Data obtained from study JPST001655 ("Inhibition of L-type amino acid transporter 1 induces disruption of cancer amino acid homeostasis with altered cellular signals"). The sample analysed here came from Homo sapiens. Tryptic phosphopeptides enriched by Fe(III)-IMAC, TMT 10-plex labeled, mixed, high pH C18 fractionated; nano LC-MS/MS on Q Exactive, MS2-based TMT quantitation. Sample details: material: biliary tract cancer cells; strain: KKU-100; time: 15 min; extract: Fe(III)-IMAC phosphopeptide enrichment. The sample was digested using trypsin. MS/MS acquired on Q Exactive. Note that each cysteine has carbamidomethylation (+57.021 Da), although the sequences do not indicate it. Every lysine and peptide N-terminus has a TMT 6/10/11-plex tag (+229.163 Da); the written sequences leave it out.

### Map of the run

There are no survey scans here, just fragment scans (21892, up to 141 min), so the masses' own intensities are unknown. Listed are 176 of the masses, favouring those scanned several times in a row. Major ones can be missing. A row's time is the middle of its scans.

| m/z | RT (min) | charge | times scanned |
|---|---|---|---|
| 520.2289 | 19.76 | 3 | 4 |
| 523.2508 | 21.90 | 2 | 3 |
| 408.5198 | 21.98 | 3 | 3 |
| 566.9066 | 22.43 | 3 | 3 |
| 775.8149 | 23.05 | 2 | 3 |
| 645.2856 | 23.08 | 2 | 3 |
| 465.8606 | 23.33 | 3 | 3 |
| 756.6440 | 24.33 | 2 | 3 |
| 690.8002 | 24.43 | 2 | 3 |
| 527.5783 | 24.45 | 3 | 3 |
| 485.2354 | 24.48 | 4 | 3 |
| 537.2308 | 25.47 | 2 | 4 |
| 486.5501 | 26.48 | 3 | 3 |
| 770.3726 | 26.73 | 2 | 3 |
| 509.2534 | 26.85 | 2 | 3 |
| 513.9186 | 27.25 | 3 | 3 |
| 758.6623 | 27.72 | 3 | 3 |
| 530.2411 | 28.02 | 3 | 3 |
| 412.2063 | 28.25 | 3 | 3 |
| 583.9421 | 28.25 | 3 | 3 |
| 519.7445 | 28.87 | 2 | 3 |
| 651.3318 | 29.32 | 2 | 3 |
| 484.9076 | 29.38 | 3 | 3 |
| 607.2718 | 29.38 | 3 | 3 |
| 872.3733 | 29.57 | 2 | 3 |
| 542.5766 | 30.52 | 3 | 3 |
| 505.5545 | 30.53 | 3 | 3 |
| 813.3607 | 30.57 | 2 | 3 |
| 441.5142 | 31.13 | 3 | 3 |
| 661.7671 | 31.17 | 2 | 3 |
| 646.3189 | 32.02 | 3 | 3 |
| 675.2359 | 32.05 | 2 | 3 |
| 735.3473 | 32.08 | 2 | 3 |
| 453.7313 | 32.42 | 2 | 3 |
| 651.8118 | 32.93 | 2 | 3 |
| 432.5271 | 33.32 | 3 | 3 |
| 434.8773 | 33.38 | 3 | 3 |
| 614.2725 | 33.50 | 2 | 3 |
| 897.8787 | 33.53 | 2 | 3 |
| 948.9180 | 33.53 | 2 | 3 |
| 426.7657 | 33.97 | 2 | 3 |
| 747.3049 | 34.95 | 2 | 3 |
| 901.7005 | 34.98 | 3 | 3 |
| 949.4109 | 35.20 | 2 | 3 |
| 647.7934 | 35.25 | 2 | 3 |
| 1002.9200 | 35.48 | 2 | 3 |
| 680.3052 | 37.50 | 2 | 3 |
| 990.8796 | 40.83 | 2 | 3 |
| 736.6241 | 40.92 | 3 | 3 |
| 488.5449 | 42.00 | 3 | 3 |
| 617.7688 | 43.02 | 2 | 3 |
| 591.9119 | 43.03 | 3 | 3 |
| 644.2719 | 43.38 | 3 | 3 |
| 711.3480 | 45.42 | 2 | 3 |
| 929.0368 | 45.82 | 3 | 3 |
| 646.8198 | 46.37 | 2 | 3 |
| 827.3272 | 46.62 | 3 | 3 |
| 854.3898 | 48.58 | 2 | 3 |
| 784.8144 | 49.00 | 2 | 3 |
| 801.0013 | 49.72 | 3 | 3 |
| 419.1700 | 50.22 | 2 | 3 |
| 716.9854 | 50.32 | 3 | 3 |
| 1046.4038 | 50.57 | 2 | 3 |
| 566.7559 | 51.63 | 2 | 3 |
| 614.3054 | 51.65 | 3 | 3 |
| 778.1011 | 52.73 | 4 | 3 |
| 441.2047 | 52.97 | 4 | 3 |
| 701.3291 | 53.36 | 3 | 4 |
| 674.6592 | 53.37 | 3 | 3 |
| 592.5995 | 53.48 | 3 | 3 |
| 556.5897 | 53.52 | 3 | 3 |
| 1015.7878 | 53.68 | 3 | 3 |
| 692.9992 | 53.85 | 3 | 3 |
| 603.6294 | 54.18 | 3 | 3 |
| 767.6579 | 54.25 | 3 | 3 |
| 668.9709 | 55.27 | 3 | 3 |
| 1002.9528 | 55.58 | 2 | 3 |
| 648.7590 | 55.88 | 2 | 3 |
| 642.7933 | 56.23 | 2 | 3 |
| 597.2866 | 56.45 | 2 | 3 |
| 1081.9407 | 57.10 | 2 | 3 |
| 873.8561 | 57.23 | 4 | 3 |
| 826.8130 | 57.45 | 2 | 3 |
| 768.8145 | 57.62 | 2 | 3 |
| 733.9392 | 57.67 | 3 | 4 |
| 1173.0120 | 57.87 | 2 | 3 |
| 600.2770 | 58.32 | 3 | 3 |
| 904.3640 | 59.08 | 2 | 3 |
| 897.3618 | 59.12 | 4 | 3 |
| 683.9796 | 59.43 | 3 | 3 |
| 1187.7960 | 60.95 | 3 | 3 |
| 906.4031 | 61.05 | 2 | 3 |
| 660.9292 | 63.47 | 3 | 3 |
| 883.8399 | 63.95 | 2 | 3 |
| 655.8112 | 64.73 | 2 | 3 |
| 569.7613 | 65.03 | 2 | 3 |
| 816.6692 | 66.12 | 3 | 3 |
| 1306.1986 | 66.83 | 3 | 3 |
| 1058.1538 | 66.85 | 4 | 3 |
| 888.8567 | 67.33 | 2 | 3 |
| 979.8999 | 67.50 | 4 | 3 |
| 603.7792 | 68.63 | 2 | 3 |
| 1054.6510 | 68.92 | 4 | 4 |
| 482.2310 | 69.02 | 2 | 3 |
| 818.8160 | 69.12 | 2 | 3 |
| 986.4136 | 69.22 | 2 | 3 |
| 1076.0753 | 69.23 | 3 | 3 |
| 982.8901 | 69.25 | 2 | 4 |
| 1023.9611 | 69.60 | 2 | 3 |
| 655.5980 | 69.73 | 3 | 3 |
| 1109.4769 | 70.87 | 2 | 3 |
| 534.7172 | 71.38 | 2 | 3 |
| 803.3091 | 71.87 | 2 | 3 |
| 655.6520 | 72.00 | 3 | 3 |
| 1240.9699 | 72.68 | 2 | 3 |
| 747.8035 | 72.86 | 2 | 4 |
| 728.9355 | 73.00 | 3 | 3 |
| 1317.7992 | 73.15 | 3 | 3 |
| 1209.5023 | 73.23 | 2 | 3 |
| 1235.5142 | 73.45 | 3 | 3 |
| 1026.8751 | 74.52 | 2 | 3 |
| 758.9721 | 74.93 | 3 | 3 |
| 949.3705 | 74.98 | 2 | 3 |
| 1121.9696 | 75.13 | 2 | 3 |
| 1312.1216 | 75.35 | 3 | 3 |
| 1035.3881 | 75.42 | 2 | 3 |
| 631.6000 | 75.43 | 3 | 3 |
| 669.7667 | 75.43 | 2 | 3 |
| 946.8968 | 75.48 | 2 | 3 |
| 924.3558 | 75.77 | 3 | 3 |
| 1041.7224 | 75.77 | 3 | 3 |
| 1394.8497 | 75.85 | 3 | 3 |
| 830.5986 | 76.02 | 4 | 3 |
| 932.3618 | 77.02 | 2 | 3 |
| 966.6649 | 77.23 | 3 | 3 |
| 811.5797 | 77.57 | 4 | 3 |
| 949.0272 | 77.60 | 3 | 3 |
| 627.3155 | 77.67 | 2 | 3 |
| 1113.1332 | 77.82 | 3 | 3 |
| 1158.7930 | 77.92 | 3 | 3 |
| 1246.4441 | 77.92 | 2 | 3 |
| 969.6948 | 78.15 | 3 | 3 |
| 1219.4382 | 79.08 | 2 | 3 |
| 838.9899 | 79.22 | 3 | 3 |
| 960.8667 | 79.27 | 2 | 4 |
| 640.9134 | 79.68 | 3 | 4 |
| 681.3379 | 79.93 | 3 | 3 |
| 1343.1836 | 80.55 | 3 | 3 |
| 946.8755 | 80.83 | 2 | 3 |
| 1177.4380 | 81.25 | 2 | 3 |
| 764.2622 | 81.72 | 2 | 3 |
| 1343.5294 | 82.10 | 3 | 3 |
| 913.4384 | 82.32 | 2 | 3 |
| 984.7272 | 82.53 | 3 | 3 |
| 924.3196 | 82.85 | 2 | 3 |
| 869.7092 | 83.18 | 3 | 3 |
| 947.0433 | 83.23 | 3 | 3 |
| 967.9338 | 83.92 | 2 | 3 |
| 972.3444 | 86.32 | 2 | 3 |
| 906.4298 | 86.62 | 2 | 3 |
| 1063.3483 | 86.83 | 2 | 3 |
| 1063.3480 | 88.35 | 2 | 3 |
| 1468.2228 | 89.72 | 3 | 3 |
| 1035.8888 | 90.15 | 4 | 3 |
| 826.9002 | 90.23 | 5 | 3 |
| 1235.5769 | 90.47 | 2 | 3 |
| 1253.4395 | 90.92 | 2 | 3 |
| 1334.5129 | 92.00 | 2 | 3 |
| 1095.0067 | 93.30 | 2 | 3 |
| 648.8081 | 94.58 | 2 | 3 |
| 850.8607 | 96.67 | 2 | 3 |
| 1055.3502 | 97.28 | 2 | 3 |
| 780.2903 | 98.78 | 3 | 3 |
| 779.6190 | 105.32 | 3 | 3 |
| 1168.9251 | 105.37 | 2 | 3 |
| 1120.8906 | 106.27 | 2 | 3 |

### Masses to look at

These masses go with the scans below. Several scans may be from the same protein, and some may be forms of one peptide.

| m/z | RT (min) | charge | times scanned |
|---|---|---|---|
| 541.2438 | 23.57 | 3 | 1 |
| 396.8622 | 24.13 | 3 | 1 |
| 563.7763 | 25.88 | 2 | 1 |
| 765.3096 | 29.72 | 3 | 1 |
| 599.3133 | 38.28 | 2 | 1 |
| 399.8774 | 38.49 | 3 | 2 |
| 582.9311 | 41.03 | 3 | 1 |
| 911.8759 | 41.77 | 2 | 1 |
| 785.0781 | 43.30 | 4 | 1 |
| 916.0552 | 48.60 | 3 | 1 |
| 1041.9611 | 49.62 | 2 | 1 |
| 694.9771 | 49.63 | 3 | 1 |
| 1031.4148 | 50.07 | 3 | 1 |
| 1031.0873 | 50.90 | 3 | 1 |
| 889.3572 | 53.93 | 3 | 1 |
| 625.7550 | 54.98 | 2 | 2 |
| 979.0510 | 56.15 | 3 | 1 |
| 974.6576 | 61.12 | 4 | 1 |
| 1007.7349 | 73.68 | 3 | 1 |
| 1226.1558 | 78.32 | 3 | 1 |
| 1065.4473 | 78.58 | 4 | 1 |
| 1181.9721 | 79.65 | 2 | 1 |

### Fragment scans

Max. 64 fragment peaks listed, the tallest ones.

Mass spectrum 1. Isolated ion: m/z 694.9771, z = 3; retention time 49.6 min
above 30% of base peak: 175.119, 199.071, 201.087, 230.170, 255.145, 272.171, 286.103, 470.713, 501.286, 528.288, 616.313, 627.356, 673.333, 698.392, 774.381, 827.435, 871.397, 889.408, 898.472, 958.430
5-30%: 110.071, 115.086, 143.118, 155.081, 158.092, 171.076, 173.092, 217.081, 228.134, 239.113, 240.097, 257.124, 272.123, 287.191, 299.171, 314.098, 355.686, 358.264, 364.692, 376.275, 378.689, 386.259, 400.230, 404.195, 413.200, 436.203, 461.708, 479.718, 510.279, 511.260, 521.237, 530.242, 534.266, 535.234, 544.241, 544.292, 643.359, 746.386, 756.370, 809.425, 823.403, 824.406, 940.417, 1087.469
Match: GVDDGTDS[Phospho]EAEAVQQPR
Posterior probability: 0.95
Peak annotations:
ion	m/z
y6	698.392
b4	616.313
y2	272.171
b5	673.333
b3	501.286
y5	627.356
y4	528.288
y7	827.435
y2-NH3	255.145
y1	175.119
y8	898.472
int EA	201.087
intact tag	230.170
b8-H3PO4	958.430
int TD-H2O	199.071
b7	889.408
b6	774.381
b7-H2O	871.397
b2	386.259
b6-H2O	756.370
y3	400.230
a6	746.386
b1	287.191
b9-H3PO4	1087.469
int QQ	257.124
int VQ	228.134
int EA-CO	173.092
int AEA	272.123
y4-NH3	511.260
y1-NH3	158.092
a2	358.264
y7-H2O	809.425
int TD	217.081
int AVQ	299.171
y4-H2O	510.279

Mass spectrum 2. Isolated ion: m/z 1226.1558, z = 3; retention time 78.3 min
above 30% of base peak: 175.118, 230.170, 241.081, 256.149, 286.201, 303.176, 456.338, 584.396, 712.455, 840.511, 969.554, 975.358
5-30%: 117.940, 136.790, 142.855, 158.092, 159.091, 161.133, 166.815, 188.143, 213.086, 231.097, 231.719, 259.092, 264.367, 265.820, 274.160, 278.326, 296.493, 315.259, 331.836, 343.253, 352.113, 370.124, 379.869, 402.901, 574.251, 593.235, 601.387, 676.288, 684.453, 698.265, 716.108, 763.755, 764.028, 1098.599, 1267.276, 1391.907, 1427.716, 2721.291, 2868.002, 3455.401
Match: LLQQQEEEEACLEEEEEEEDS[Phospho]DEEDQR
Posterior probability: 0.90
Peak annotations:
ion	m/z
y2	303.176
b3	584.396
intact tag	230.170
b4	712.455
b2	456.338
b6	969.554
y1	175.118
y8-H3PO4	975.358
b5	840.511
b1	343.253
b7	1098.599
a1	315.259
y1-NH3	158.092
b10	1427.716
y5	676.288

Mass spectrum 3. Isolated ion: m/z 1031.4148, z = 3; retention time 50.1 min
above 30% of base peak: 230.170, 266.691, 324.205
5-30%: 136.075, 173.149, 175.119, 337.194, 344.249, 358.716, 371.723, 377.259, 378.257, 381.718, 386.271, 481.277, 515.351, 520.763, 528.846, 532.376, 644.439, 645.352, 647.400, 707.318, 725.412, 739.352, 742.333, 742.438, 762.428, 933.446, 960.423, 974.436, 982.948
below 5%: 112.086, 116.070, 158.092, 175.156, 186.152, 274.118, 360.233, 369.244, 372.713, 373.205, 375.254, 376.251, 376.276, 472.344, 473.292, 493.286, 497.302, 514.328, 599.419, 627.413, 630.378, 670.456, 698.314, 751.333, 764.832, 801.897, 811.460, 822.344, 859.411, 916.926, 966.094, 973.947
Match: RQIDS[Phospho]SEEDDDEEDY[Phospho]DN[Deamidated]DKR
Posterior probability: 0.85
Peak annotations:
ion	m/z
y2++	266.691
y3++	324.205
intact tag	230.170
y4++	381.718
b4	742.438
y2	532.376
y1	175.119
b1	386.271
y3	647.400
b4-NH3	725.412
y4	762.428
b4++	371.723
y2-NH3	515.351
imm(Y)	136.075
y4-NH3++	373.205
imm(R-NH3)	112.086
b5-H3PO4	811.460
a3	599.419
b2-NH3	497.302
y4-H2O++	372.713
int DK	473.292
y1-NH3	158.092
b3	627.413
b2	514.328
y3-NH3	630.378
b11-H3PO4++	751.333

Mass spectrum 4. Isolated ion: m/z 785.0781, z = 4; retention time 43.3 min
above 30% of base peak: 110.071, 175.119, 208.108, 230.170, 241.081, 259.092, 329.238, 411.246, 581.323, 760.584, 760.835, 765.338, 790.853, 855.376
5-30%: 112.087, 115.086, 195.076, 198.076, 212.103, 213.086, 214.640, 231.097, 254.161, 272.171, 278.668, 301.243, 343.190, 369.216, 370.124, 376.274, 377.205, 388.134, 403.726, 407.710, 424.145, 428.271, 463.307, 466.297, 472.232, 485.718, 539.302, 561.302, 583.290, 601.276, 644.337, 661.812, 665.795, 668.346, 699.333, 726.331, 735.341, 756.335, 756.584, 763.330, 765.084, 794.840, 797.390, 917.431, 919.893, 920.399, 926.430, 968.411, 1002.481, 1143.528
Match: VHDRS[Phospho]EEEEEEEEEEEEEQPRR
Posterior probability: 0.99
Peak annotations:
ion	m/z
y1	175.119
intact tag	230.170
precursor-H3PO4++++ isotope	760.835
int EE-H2O	241.081
b3	581.323
int EE	259.092
precursor-H3PO4++++	760.584
y3-NH3	411.246
imm(H)	110.071
b1	329.238
b12-H3PO4++	855.376
b11-H3PO4++	790.853
b10-H3PO4++	726.331
imm(R-NH3)	112.087
y4++	278.668
y6++	407.710
y7++	472.232
y5++	343.190
int EEE-H2O	370.124
b13-H3PO4++ isotope	920.399
b5-H3PO4++	403.726
int EEE	388.134
a1	301.243
y4-NH3	539.302
y3	428.271
int PR	254.161
y7-NH3	926.430
int EE-CO	231.097
y6-NH3	797.390
y5-NH3	668.346
b13-H3PO4++	919.893
b2	466.297
b9-H3PO4++	661.812
y9++	601.276
y12++	794.840
y3++	214.640
b4++	369.216
y10++	665.795

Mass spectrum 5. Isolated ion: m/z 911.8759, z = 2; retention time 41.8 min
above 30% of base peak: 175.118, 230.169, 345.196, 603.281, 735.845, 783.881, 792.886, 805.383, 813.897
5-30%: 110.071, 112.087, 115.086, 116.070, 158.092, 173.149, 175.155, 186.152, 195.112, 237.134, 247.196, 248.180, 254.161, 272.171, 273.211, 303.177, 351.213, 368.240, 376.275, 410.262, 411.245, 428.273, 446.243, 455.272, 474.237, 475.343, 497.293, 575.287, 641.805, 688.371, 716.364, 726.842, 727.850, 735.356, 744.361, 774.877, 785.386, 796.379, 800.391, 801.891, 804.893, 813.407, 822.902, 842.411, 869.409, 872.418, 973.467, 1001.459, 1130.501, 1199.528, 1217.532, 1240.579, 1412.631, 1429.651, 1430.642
Match: DEELS[Phospho]SEES[Phospho]PRR
Posterior probability: 0.80
Other possibilities: DEELSS[Phospho]EES[Phospho]PRR 0.15
These differ only in where the modification sits.
Peak annotations for the first candidate:
ion	m/z
y1	175.118
intact tag	230.169
b3	603.281
b1	345.196
b2	474.237
imm(R-NH3)	112.087
b7-H3PO4	1001.459
a2	446.243
b4	716.364
a3	575.287
y3	428.273
b8-H3PO4	1130.501
y1-NH3	158.092
b6-H3PO4	872.418
a4	688.371
y7-H3PO4	842.411
y4-H3PO4	497.293
b5-H3PO4	785.386
y3-H2O	410.262
y3-NH3	411.245

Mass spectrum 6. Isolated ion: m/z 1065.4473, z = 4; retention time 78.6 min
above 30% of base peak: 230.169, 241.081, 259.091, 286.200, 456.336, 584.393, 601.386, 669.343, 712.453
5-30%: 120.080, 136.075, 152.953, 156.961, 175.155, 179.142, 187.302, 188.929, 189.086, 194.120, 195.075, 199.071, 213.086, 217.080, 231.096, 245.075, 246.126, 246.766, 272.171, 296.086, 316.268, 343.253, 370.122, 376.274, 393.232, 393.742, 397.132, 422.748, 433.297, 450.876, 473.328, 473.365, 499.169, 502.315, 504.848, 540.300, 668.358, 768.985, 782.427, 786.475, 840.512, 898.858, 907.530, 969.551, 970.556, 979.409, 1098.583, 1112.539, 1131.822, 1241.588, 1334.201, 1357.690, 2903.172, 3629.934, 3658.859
Match: LLQQQEEEEACLEEEEEEEDS[Phospho]DEEDQRS[Phospho]GK picked at isotope +1
Posterior probability: 0.90
Peak annotations:
ion	m/z
intact tag	230.169
b3	584.393
b4	712.453
b2	456.336
y1	376.274
b6 isotope	970.556
b6	969.551
b5	840.512
y5-H3PO4++	393.742
b1	343.253
y5-H3PO4	786.475
y2	433.297
y3-H3PO4	502.315

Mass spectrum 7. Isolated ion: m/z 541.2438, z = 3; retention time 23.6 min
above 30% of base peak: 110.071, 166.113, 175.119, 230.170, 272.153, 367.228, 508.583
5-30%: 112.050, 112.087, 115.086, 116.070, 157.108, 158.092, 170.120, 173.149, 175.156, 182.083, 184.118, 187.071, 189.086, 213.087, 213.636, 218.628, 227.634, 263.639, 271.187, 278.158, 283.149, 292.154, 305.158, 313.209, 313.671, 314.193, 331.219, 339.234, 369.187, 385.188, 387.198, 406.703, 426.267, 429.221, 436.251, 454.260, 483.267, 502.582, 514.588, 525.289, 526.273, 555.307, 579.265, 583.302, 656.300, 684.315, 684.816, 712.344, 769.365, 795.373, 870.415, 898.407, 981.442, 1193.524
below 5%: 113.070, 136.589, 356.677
Match: HSEEGET[Phospho]PDRR
Posterior probability: 0.99
Peak annotations:
ion	m/z
y2++	166.113
y1	175.119
y4++	272.153
intact tag	230.170
b1	367.228
imm(H)	110.071
precursor-H3PO4+++	508.583
b3	583.302
imm(R-NH3)	112.087
y5-H3PO4++	313.671
y2-NH3	314.193
b2	454.260
b5	769.365
y2	331.219
b4	712.344
b7-H3PO4	981.442
a1	339.234
b2++	227.634
y4-NH3	526.273
b1++	184.118
a3	555.307
y7-H3PO4++	406.703
y4-NH3++	263.639
b3++	292.154
b3-H2O++	283.149
int PD	213.087
a6	870.415
y1-NH3	158.092
b6	898.407
y2-H2O	313.209
y3-NH3	429.221
int PDR	369.187
b2-H2O++	218.628
y10-H3PO4++	579.265
b2-H2O	436.251
int EG	187.071
b5++	385.188
y4-H2O	525.289
b9-H3PO4	1193.524
y1-H2O	157.108
a2	426.267
b4++	356.677

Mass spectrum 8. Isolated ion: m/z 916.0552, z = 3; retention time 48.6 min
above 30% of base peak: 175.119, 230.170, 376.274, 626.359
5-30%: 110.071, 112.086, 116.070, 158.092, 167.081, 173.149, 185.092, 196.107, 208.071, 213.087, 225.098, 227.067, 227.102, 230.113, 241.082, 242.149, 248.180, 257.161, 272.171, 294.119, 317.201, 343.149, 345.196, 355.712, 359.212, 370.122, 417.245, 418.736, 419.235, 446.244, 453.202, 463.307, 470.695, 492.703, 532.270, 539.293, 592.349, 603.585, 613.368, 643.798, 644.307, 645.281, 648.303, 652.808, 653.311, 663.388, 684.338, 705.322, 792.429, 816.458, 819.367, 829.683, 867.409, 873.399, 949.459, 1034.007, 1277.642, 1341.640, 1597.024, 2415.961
Match: SESDGNPTTEDESSRS[Phospho]PEDLER
Posterior probability: 0.40
Other possibilities: SESDGNPTTEDES[Phospho]SRSPEDLER 0.15; SESDGNPTTEDESS[Phospho]RSPEDLER 0.10; SESDGNPTT[Phospho]EDESSRSPEDLER 0.10
These differ only in where the modification sits.
Peak annotations for the first candidate:
ion	m/z
intact tag	230.170
y1	175.119
y3	417.245
b6	819.367
b4	648.303
y1-NH3	158.092
b5	705.322
imm(R-NH3)	112.086
b2	446.244
y11-H3PO4++	643.798
b1	317.201
y4	532.270

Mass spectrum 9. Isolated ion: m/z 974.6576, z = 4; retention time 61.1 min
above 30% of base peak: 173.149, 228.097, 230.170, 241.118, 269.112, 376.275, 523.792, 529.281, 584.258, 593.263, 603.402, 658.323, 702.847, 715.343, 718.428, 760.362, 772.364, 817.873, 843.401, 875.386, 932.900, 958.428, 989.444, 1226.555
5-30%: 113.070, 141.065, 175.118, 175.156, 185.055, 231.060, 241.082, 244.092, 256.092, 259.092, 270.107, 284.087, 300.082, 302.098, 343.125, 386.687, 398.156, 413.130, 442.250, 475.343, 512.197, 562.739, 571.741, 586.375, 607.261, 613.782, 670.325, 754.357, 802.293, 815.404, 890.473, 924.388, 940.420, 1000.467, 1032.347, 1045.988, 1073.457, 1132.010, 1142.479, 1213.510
Match: unassigned

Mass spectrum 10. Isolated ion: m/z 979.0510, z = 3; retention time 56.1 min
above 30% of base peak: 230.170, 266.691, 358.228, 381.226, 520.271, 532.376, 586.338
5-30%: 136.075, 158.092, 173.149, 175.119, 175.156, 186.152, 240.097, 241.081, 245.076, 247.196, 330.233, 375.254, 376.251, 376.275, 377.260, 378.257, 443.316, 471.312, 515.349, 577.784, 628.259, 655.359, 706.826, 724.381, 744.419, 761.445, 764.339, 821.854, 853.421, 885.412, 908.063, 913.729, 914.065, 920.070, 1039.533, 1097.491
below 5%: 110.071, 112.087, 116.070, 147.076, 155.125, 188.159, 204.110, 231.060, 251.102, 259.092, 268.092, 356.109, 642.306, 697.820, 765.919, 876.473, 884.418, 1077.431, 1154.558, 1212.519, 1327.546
Relative to scan 3, the neutral mass is about 157.09 Da lighter. Recurring here: that scan's y1, y2 and y2++.
Match: QIDS[Phospho]S[Phospho]EEDDDEEDYDNDKR
Posterior probability: 0.99
Peak annotations:
ion	m/z
y2++	266.691
intact tag	230.170
b1	358.228
b3	586.338
y6++	520.271
y4++	381.226
y2	532.376
a1	330.233
y1	175.119
b2	471.312
y10++	764.339
imm(Y)	136.075
y9++	706.826
b4-H3PO4	655.359
y4	761.445
y6	1039.533
a2	443.316
y2-NH3	515.349
y11++	821.854
y7++	577.784
int EE-H2O	241.081
y1-NH3	158.092
y4-NH3	744.419
int ED	245.076
imm(R-NH3)	112.087
y9-H2O++	697.820
y8++	642.306
y7	1154.558
int EE	259.092
y5	876.473
int DD	231.060

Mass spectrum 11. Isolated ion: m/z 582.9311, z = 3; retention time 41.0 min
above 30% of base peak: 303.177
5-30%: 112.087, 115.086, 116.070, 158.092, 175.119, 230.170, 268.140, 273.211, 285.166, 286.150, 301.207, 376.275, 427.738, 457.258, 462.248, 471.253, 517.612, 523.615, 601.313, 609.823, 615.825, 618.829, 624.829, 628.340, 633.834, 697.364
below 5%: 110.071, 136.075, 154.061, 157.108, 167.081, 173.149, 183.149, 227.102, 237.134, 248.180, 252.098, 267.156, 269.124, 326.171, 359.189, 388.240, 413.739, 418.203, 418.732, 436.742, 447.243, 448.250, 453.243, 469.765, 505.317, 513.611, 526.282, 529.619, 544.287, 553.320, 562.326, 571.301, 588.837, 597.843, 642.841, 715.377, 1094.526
Match: ASS[Phospho]SGPRS[Phospho]PLDQR
Posterior probability: 0.70
Other possibilities: ASSS[Phospho]GPRS[Phospho]PLDQR 0.25
These differ only in where the modification sits.
Peak annotations for the first candidate:
ion	m/z
y2	303.177
y1	175.119
intact tag	230.170
y5	628.340
y2-NH3	286.150
b5-H3PO4	601.313
b3-H3PO4	457.258
b1	301.207
imm(R-NH3)	112.087
y2-H2O	285.166
b7-H3PO4++	427.738
y6-H3PO4	697.364
y1-NH3	158.092
a1	273.211
int PLD	326.171
b2	388.240
y1-H2O	157.108
y3	418.203
b4-H3PO4	544.287

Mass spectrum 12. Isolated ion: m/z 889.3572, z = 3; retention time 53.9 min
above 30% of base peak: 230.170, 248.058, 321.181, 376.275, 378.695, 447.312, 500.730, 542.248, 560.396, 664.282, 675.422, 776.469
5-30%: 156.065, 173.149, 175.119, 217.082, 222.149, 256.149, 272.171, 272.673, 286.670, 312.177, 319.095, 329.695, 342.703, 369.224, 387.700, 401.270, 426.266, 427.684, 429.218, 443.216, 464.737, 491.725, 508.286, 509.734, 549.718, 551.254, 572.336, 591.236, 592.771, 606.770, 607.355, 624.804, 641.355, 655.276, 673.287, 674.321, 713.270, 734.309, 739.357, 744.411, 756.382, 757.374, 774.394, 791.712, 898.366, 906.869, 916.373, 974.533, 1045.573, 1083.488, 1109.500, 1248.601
Match: GRES[Phospho]DEDT[Phospho]EDAS[Phospho]ETDLAK
Posterior probability: 0.98
Peak annotations:
ion	m/z
b5-H3PO4++	378.695
y1	376.275
y2	447.312
intact tag	230.170
y3	560.396
b7-H3PO4++	500.730
y4	675.422
y5	776.469
b4-H3PO4++	321.181
y8-H3PO4	1045.573
b5-H3PO4	756.382
b8-H3PO4++	591.236
y7-H3PO4	974.533
b7++	549.718
b6-H3PO4++	443.216
b2++	222.149
b10-H3PO4++	713.270
b4-H3PO4	641.355
b5++	427.684
b3	572.336
b3++	286.670
int TD	217.082
b2-NH3	426.266

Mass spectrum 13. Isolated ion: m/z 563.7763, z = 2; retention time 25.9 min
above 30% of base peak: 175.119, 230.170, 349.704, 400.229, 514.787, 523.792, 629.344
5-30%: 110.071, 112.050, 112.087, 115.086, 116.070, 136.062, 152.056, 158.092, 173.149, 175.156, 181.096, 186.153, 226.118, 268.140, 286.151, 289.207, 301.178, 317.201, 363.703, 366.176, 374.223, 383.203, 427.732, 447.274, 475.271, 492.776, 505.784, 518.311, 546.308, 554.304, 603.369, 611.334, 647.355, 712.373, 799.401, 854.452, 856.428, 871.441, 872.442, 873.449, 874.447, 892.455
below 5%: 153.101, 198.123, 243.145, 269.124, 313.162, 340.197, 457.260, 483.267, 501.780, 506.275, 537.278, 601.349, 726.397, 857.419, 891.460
Match: SGTAT[Phospho]PQR
Posterior probability: 0.99
Peak annotations:
ion	m/z
precursor-H3PO4++	514.787
b5-H3PO4	629.344
y1	175.119
y3	400.229
intact tag	230.170
b3	475.271
b4	546.308
y3-NH3	383.203
imm(R-NH3)	112.087
int PQ	226.118
y1-NH3	158.092
a3	447.274
b1	317.201
b2	374.223
a4	518.311
y2-NH3	286.151
b7-H3PO4	854.452
y5-H3PO4	554.304
y7-H3PO4	712.373
a1	289.207
b3-H2O	457.260
y4-H3PO4	483.267
int PQ-CO	198.123
b6-H3PO4	726.397

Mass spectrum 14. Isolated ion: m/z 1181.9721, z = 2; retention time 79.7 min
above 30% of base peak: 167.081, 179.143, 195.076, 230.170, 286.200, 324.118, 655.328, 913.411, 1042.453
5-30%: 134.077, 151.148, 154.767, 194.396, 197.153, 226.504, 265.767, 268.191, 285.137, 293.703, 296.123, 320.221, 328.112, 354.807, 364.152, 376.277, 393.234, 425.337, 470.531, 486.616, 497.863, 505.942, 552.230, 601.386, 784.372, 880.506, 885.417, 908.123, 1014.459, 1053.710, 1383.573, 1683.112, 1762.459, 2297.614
Match: YFDEEEPEDAPS[Phospho]PELDGD
Posterior probability: 0.90
Peak annotations:
ion	m/z
b3	655.328
intact tag	230.170
b6	1042.453
b5	913.411
a5	885.417
b9	1383.573
b4	784.372
a6	1014.459
b1	393.234

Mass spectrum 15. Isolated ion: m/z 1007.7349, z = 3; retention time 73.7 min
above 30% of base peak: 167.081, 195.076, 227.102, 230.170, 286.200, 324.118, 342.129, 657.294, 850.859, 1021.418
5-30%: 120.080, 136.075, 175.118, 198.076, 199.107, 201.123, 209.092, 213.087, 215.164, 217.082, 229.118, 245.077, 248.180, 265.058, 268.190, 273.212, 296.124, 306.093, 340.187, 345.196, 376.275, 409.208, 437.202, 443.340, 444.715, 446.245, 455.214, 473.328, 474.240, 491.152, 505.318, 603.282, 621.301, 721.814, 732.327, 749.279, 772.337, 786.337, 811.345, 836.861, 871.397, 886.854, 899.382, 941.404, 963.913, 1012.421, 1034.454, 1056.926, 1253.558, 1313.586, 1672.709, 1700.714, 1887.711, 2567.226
Match: DEEERYFDEEEPEDAPS[Phospho]PELDGD
Posterior probability: 0.99
Peak annotations:
ion	m/z
b14++	1021.418
b8++	657.294
int PED-H2O	324.118
intact tag	230.170
b11++	850.859
int PED	342.129
b10++	786.337
b1	345.196
b13++	963.913
b3	603.282
b8	1313.586
imm(F)	120.080
b5-NH3	871.397
imm(Y)	136.075
b9++	721.814
b5++	444.715
b14-H2O++	1012.421
b11	1700.714
b15++	1056.926
b2	474.240
int PS[Phospho]PE	491.152
int PEL	340.187
b4	732.327
int PELD	455.214
a2	446.245
b12++	899.382
y3	306.093
a11	1672.709
y8-H3PO4	811.345
b6-NH3	1034.454

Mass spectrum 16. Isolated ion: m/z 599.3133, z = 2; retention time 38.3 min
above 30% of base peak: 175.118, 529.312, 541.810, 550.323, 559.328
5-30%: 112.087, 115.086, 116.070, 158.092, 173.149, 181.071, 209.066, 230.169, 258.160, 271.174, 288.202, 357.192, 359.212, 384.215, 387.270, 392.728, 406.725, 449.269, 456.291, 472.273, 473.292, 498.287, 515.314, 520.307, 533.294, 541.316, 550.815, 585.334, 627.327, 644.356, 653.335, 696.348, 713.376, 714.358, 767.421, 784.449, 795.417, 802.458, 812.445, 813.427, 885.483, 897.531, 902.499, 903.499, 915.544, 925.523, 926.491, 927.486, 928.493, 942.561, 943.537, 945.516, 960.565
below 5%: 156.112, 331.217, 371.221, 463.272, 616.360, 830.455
Match: ERES[Phospho]VLR
Posterior probability: 0.99
Peak annotations:
ion	m/z
precursor-H3PO4++	550.323
y1	175.118
imm(R-NH3)	112.087
y4-H3PO4	456.291
intact tag	230.169
b4-H3PO4++	357.192
y1-NH3	158.092
y5-H3PO4	585.334
b6-H3PO4	925.523
b2	515.314
b3-NH3	627.327
b4-H3PO4	713.376
b5-H3PO4	812.445
b1	359.212
y3	387.270
y2-NH3	271.174
b3	644.356
b5-H3PO4++	406.725
b2-NH3	498.287
y2	288.202
b6-H3PO4++	463.272
a3	616.360
y6-H3PO4++	371.221
a1	331.217

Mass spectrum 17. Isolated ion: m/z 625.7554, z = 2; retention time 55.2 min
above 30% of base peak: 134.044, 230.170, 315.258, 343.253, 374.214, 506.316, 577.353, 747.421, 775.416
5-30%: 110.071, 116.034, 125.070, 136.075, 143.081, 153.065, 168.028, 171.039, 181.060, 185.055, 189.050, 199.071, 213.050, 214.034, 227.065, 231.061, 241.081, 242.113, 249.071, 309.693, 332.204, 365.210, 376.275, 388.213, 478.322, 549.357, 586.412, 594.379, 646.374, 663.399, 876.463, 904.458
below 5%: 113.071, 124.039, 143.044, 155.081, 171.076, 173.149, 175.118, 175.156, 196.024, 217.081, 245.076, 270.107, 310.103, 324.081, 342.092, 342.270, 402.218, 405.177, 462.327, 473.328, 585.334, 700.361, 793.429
Match: IYAS[Phospho]EEDD
Posterior probability: 0.99
Peak annotations:
ion	m/z
b1	343.253
b2	506.316
intact tag	230.170
a1	315.258
b5-H3PO4	775.416
y1	134.044
b3	577.353
b4-H3PO4	646.374
y2	249.071
imm(Y)	136.075
int ED-H2O	227.065
a2	478.322
y2-H2O	231.061
a3	549.357
b6-H3PO4	904.458
y1-H2O	116.034
int ED-CO	217.081
int ED	245.076

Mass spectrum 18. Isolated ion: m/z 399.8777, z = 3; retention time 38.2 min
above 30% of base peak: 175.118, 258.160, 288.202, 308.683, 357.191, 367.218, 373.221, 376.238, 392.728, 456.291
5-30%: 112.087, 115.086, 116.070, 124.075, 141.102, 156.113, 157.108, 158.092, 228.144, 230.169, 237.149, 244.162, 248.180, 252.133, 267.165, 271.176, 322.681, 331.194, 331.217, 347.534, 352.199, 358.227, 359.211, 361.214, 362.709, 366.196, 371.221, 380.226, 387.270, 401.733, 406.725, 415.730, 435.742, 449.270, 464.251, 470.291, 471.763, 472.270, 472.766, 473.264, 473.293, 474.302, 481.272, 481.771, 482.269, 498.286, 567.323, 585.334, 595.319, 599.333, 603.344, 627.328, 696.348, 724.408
The same neutral mass as scan 16, in a different charge state and at about the same time. Recurring here: that scan's b1, y1, y2 and y3.
Match: ERES[Phospho]VLR
Posterior probability: 0.99
Peak annotations:
ion	m/z
y1	175.118
precursor-H3PO4+++	367.218
b4-H3PO4++	357.191
y2	288.202
b2++	258.160
y4-H3PO4	456.291
imm(R-NH3)	112.087
b1	359.211
intact tag	230.169
y1-NH3	158.092
y5-H3PO4	585.334
b2-NH3	498.286
y3	387.270
y2-NH3	271.176
a1	331.217
b5-H3PO4++	406.725
b3++	322.681
b3-NH3	627.328
y6-H3PO4++	371.221
y1-H2O	157.108

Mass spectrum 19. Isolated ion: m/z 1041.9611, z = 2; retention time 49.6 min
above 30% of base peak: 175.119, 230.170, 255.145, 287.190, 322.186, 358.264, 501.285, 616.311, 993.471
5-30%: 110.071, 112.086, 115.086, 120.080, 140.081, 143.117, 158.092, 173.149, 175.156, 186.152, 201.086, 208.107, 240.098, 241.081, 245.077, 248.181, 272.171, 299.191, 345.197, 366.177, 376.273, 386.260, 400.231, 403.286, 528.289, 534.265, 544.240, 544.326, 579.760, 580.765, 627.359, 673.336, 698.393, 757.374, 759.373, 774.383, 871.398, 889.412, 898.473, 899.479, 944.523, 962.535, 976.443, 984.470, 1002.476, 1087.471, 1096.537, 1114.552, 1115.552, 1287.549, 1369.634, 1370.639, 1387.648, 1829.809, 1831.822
Same neutral mass as scan 1, at another charge and at about the same time. Shared peaks include scan 1's b7, y1, y2, y3, y4, y5, y6 and y8.
Match: GVDDGTDS[Phospho]EAEAVQQPR
Posterior probability: 0.98
Peak annotations:
ion	m/z
intact tag	230.170
b4	616.311
y1	175.119
b3	501.285
y2-NH3	255.145
b1	287.190
a2	358.264
y2	272.171
y6	698.393
b2	386.260
b7	889.412
imm(R-NH3)	112.086
y1-NH3	158.092
y10-H3PO4	1096.537
b5	673.336
y13-H3PO4	1369.634
y8 isotope	899.479
y8	898.473
b11-H3PO4	1287.549
b6	774.383
int EA	201.086
y5	627.359
b9-H3PO4	1087.471
y4	528.289
y3	400.231
b7-H2O	871.398

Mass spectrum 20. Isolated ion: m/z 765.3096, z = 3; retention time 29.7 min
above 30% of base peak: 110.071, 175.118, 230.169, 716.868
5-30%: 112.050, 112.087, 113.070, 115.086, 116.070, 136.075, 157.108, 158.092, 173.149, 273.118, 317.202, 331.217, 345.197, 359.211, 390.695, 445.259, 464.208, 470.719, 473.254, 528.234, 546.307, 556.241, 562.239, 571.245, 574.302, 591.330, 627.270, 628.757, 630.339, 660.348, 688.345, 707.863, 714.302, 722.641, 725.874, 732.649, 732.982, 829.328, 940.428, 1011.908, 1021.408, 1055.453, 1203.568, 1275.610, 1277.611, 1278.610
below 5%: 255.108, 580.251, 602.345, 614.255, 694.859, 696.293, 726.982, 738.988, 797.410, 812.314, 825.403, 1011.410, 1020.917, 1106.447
Match: ENTNHDDS[Phospho]SRDSYSSDR
Posterior probability: 0.55
Other possibilities: ENTNHDDSS[Phospho]RDSYSSDR 0.45
These differ only in where the modification sits.
Peak annotations for the first candidate:
ion	m/z
y1	175.118
imm(H)	110.071
intact tag	230.169
b4	688.345
y6	714.302
precursor-H3PO4+++ isotope	732.982
b6	940.428
b1	359.211
b3	574.302
y7	829.328
b7	1055.453
y10-H3PO4++	571.245
y1-NH3	158.092
y11-H3PO4++	628.757
imm(R-NH3)	112.087
precursor-H3PO4+++	732.649
b2	473.254
a4	660.348
a1	331.217
imm(Y)	136.075
b16-H3PO4++ isotope	1011.908
y5	627.270
y4	464.208
a2	445.259
a3	546.307
y2-NH3	273.118
b7++	528.234
y1-H2O	157.108
b6++	470.719
b16-H3PO4++	1011.410
y6-H2O	696.293
b5	825.403
a5	797.410

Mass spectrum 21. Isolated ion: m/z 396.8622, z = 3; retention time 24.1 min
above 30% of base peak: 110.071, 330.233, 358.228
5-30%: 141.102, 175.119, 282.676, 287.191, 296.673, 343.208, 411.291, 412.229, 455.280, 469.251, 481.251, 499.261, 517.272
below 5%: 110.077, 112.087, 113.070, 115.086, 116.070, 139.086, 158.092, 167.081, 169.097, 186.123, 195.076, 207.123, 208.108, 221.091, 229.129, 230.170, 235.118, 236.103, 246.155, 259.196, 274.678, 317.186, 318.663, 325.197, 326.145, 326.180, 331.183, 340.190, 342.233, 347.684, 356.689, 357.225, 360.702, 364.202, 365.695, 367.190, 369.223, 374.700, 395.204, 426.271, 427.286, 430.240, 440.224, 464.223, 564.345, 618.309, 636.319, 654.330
Match: GAPHS[Phospho]SPAR
Posterior probability: 0.60
Other possibilities: GAPHSS[Phospho]PAR 0.40
These differ only in where the modification sits.
Peak annotations for the first candidate:
ion	m/z
b2	358.228
imm(H)	110.071
a2	330.233
y1	175.119
y3	343.208
b1	287.191
b3	455.280
y5-H3PO4	499.261
b4++	296.673
int AP-CO	141.102
y4-H2O	412.229
int AP	169.097
intact tag	230.170
y1-NH3	158.092
precursor-H3PO4+++	364.202
y4	430.240
y3-NH3	326.180
imm(R-NH3)	112.087
int PH	235.118
y2	246.155
b6-H3PO4++	374.700
a1	259.196
y2-NH3	229.129
b5-H3PO4++	331.183
y6-H3PO4	636.319
int PH-CO	207.123
a3	427.286
y3-H2O	325.197
y6-H3PO4++	318.663
y7-H3PO4++	367.190

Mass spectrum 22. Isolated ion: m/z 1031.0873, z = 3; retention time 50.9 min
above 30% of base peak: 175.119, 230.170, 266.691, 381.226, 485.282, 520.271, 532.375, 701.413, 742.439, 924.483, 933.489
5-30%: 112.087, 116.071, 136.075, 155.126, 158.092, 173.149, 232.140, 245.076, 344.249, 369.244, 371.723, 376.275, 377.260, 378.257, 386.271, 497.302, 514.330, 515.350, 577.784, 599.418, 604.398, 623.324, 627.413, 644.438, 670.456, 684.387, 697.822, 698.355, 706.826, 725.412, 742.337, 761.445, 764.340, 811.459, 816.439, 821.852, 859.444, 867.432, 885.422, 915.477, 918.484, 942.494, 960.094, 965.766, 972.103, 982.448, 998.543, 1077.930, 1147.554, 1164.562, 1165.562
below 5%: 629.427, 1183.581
Compared with scan 3, the neutral mass is about 0.98 Da lighter. Recurring here: that scan's b1, b2, b3, b4, b4++, y1, y2 and y2++. Shifted by that mass, divided by the ion's charge: scan 3's y4 to 761.445, y4++ to 381.226.
Match: RQIDS[Phospho]S[Phospho]EEDDDEEDYDNDKR
Posterior probability: 0.99
Peak annotations:
ion	m/z
y2++	266.691
intact tag	230.170
y6++	520.271
b4	742.439
y4++	381.226
y2	532.375
y1	175.119
b1	386.271
b4-NH3	725.412
y9++	706.826
imm(R-NH3)	112.087
b4++	371.723
y4	761.445
imm(Y)	136.075
y2-NH3	515.350
b3	627.413
y10++	764.340
b2	514.330
a3	599.418
y1-NH3	158.092
b2-NH3	497.302
y9-H2O++	697.822
y11++	821.852
b5-H3PO4	811.459
y7++	577.784
y5-NH3	859.444
int ED	245.076

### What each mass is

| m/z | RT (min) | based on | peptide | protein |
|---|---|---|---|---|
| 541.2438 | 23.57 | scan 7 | HSEEGET[Phospho]PDRR | KMT2B |
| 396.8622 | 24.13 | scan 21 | GAPHS[Phospho]SPAR (site uncertain) | MISP |
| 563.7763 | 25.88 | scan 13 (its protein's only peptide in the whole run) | SGTAT[Phospho]PQR | PRKAA1 (rests on one peptide) |
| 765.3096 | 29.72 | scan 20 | ENTNHDDS[Phospho]SRDSYSSDR (site uncertain) | CHD1 |
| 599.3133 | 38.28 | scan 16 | ERES[Phospho]VLR | MISP (or a close relative) |
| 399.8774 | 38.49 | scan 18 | ERES[Phospho]VLR | MISP (or a close relative) |
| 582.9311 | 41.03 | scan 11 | ASS[Phospho]SGPRS[Phospho]PLDQR (site uncertain) | CHD1 |
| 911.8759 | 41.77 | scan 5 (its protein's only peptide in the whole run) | DEELS[Phospho]SEES[Phospho]PRR (site uncertain) | INO80 (rests on one peptide) |
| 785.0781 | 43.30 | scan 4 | VHDRS[Phospho]EEEEEEEEEEEEEQPRR | DCAF8 |
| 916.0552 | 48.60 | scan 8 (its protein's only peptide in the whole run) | SESDGNPTTEDESSRS[Phospho]PEDLER (only a guess) | SIX5, if the peptide is right (rests on one peptide) |
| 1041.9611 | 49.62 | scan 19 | GVDDGTDS[Phospho]EAEAVQQPR | KMT2B |
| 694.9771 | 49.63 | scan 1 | GVDDGTDS[Phospho]EAEAVQQPR | KMT2B |
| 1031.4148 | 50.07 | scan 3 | RQIDS[Phospho]SEEDDDEEDY[Phospho]DN[Deamidated]DKR | CHD1 |
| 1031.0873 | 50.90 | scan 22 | RQIDS[Phospho]S[Phospho]EEDDDEEDYDNDKR | CHD1 |
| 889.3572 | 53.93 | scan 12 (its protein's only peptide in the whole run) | GRES[Phospho]DEDT[Phospho]EDAS[Phospho]ETDLAK | SUDS3 (rests on one peptide) |
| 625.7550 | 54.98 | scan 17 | IYAS[Phospho]EEDD | MISP |
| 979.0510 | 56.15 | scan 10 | QIDS[Phospho]S[Phospho]EEDDDEEDYDNDKR | CHD1 |
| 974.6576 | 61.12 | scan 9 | no label | - |
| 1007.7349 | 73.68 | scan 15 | DEEERYFDEEEPEDAPS[Phospho]PELDGD | CCDC97 |
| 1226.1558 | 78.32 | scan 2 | LLQQQEEEEACLEEEEEEEDS[Phospho]DEEDQR | CCDC97 |
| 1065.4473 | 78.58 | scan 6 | LLQQQEEEEACLEEEEEEEDS[Phospho]DEEDQRS[Phospho]GK picked at isotope +1 | CCDC97 |
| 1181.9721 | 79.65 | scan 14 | YFDEEEPEDAPS[Phospho]PELDGD | CCDC97 |

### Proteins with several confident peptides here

- Scans 1, 7 and 19: 2 peptides of Histone-lysine N-methyltransferase 2B (KMT2B, Q9UMN6). These scans cover residues 1478-1488 and 2063-2079 of its 2715 residues.
- Scans 2, 6, 14 and 15: 4 peptides of Coiled-coil domain-containing protein 97 (CCDC97, Q96F63). These scans cover residues 237-266 and 321-343 of its 343 residues.
- Scans 3, 10, 11, 20 and 22: 4 peptides of Chromodomain-helicase-DNA-binding protein 1 (CHD1, O14646). These scans cover residues 211-230, 1532-1548 and 1670-1682 of its 1710 residues.
- Scans 16, 17, 18 and 21: 3 peptides of Mitotic interactor and substrate of PLK1 (MISP, Q8IVT2). These scans cover residues 209-217, 550-556 and 672-679 of its 679 residues. 1 of the peptides could also come from a close relative.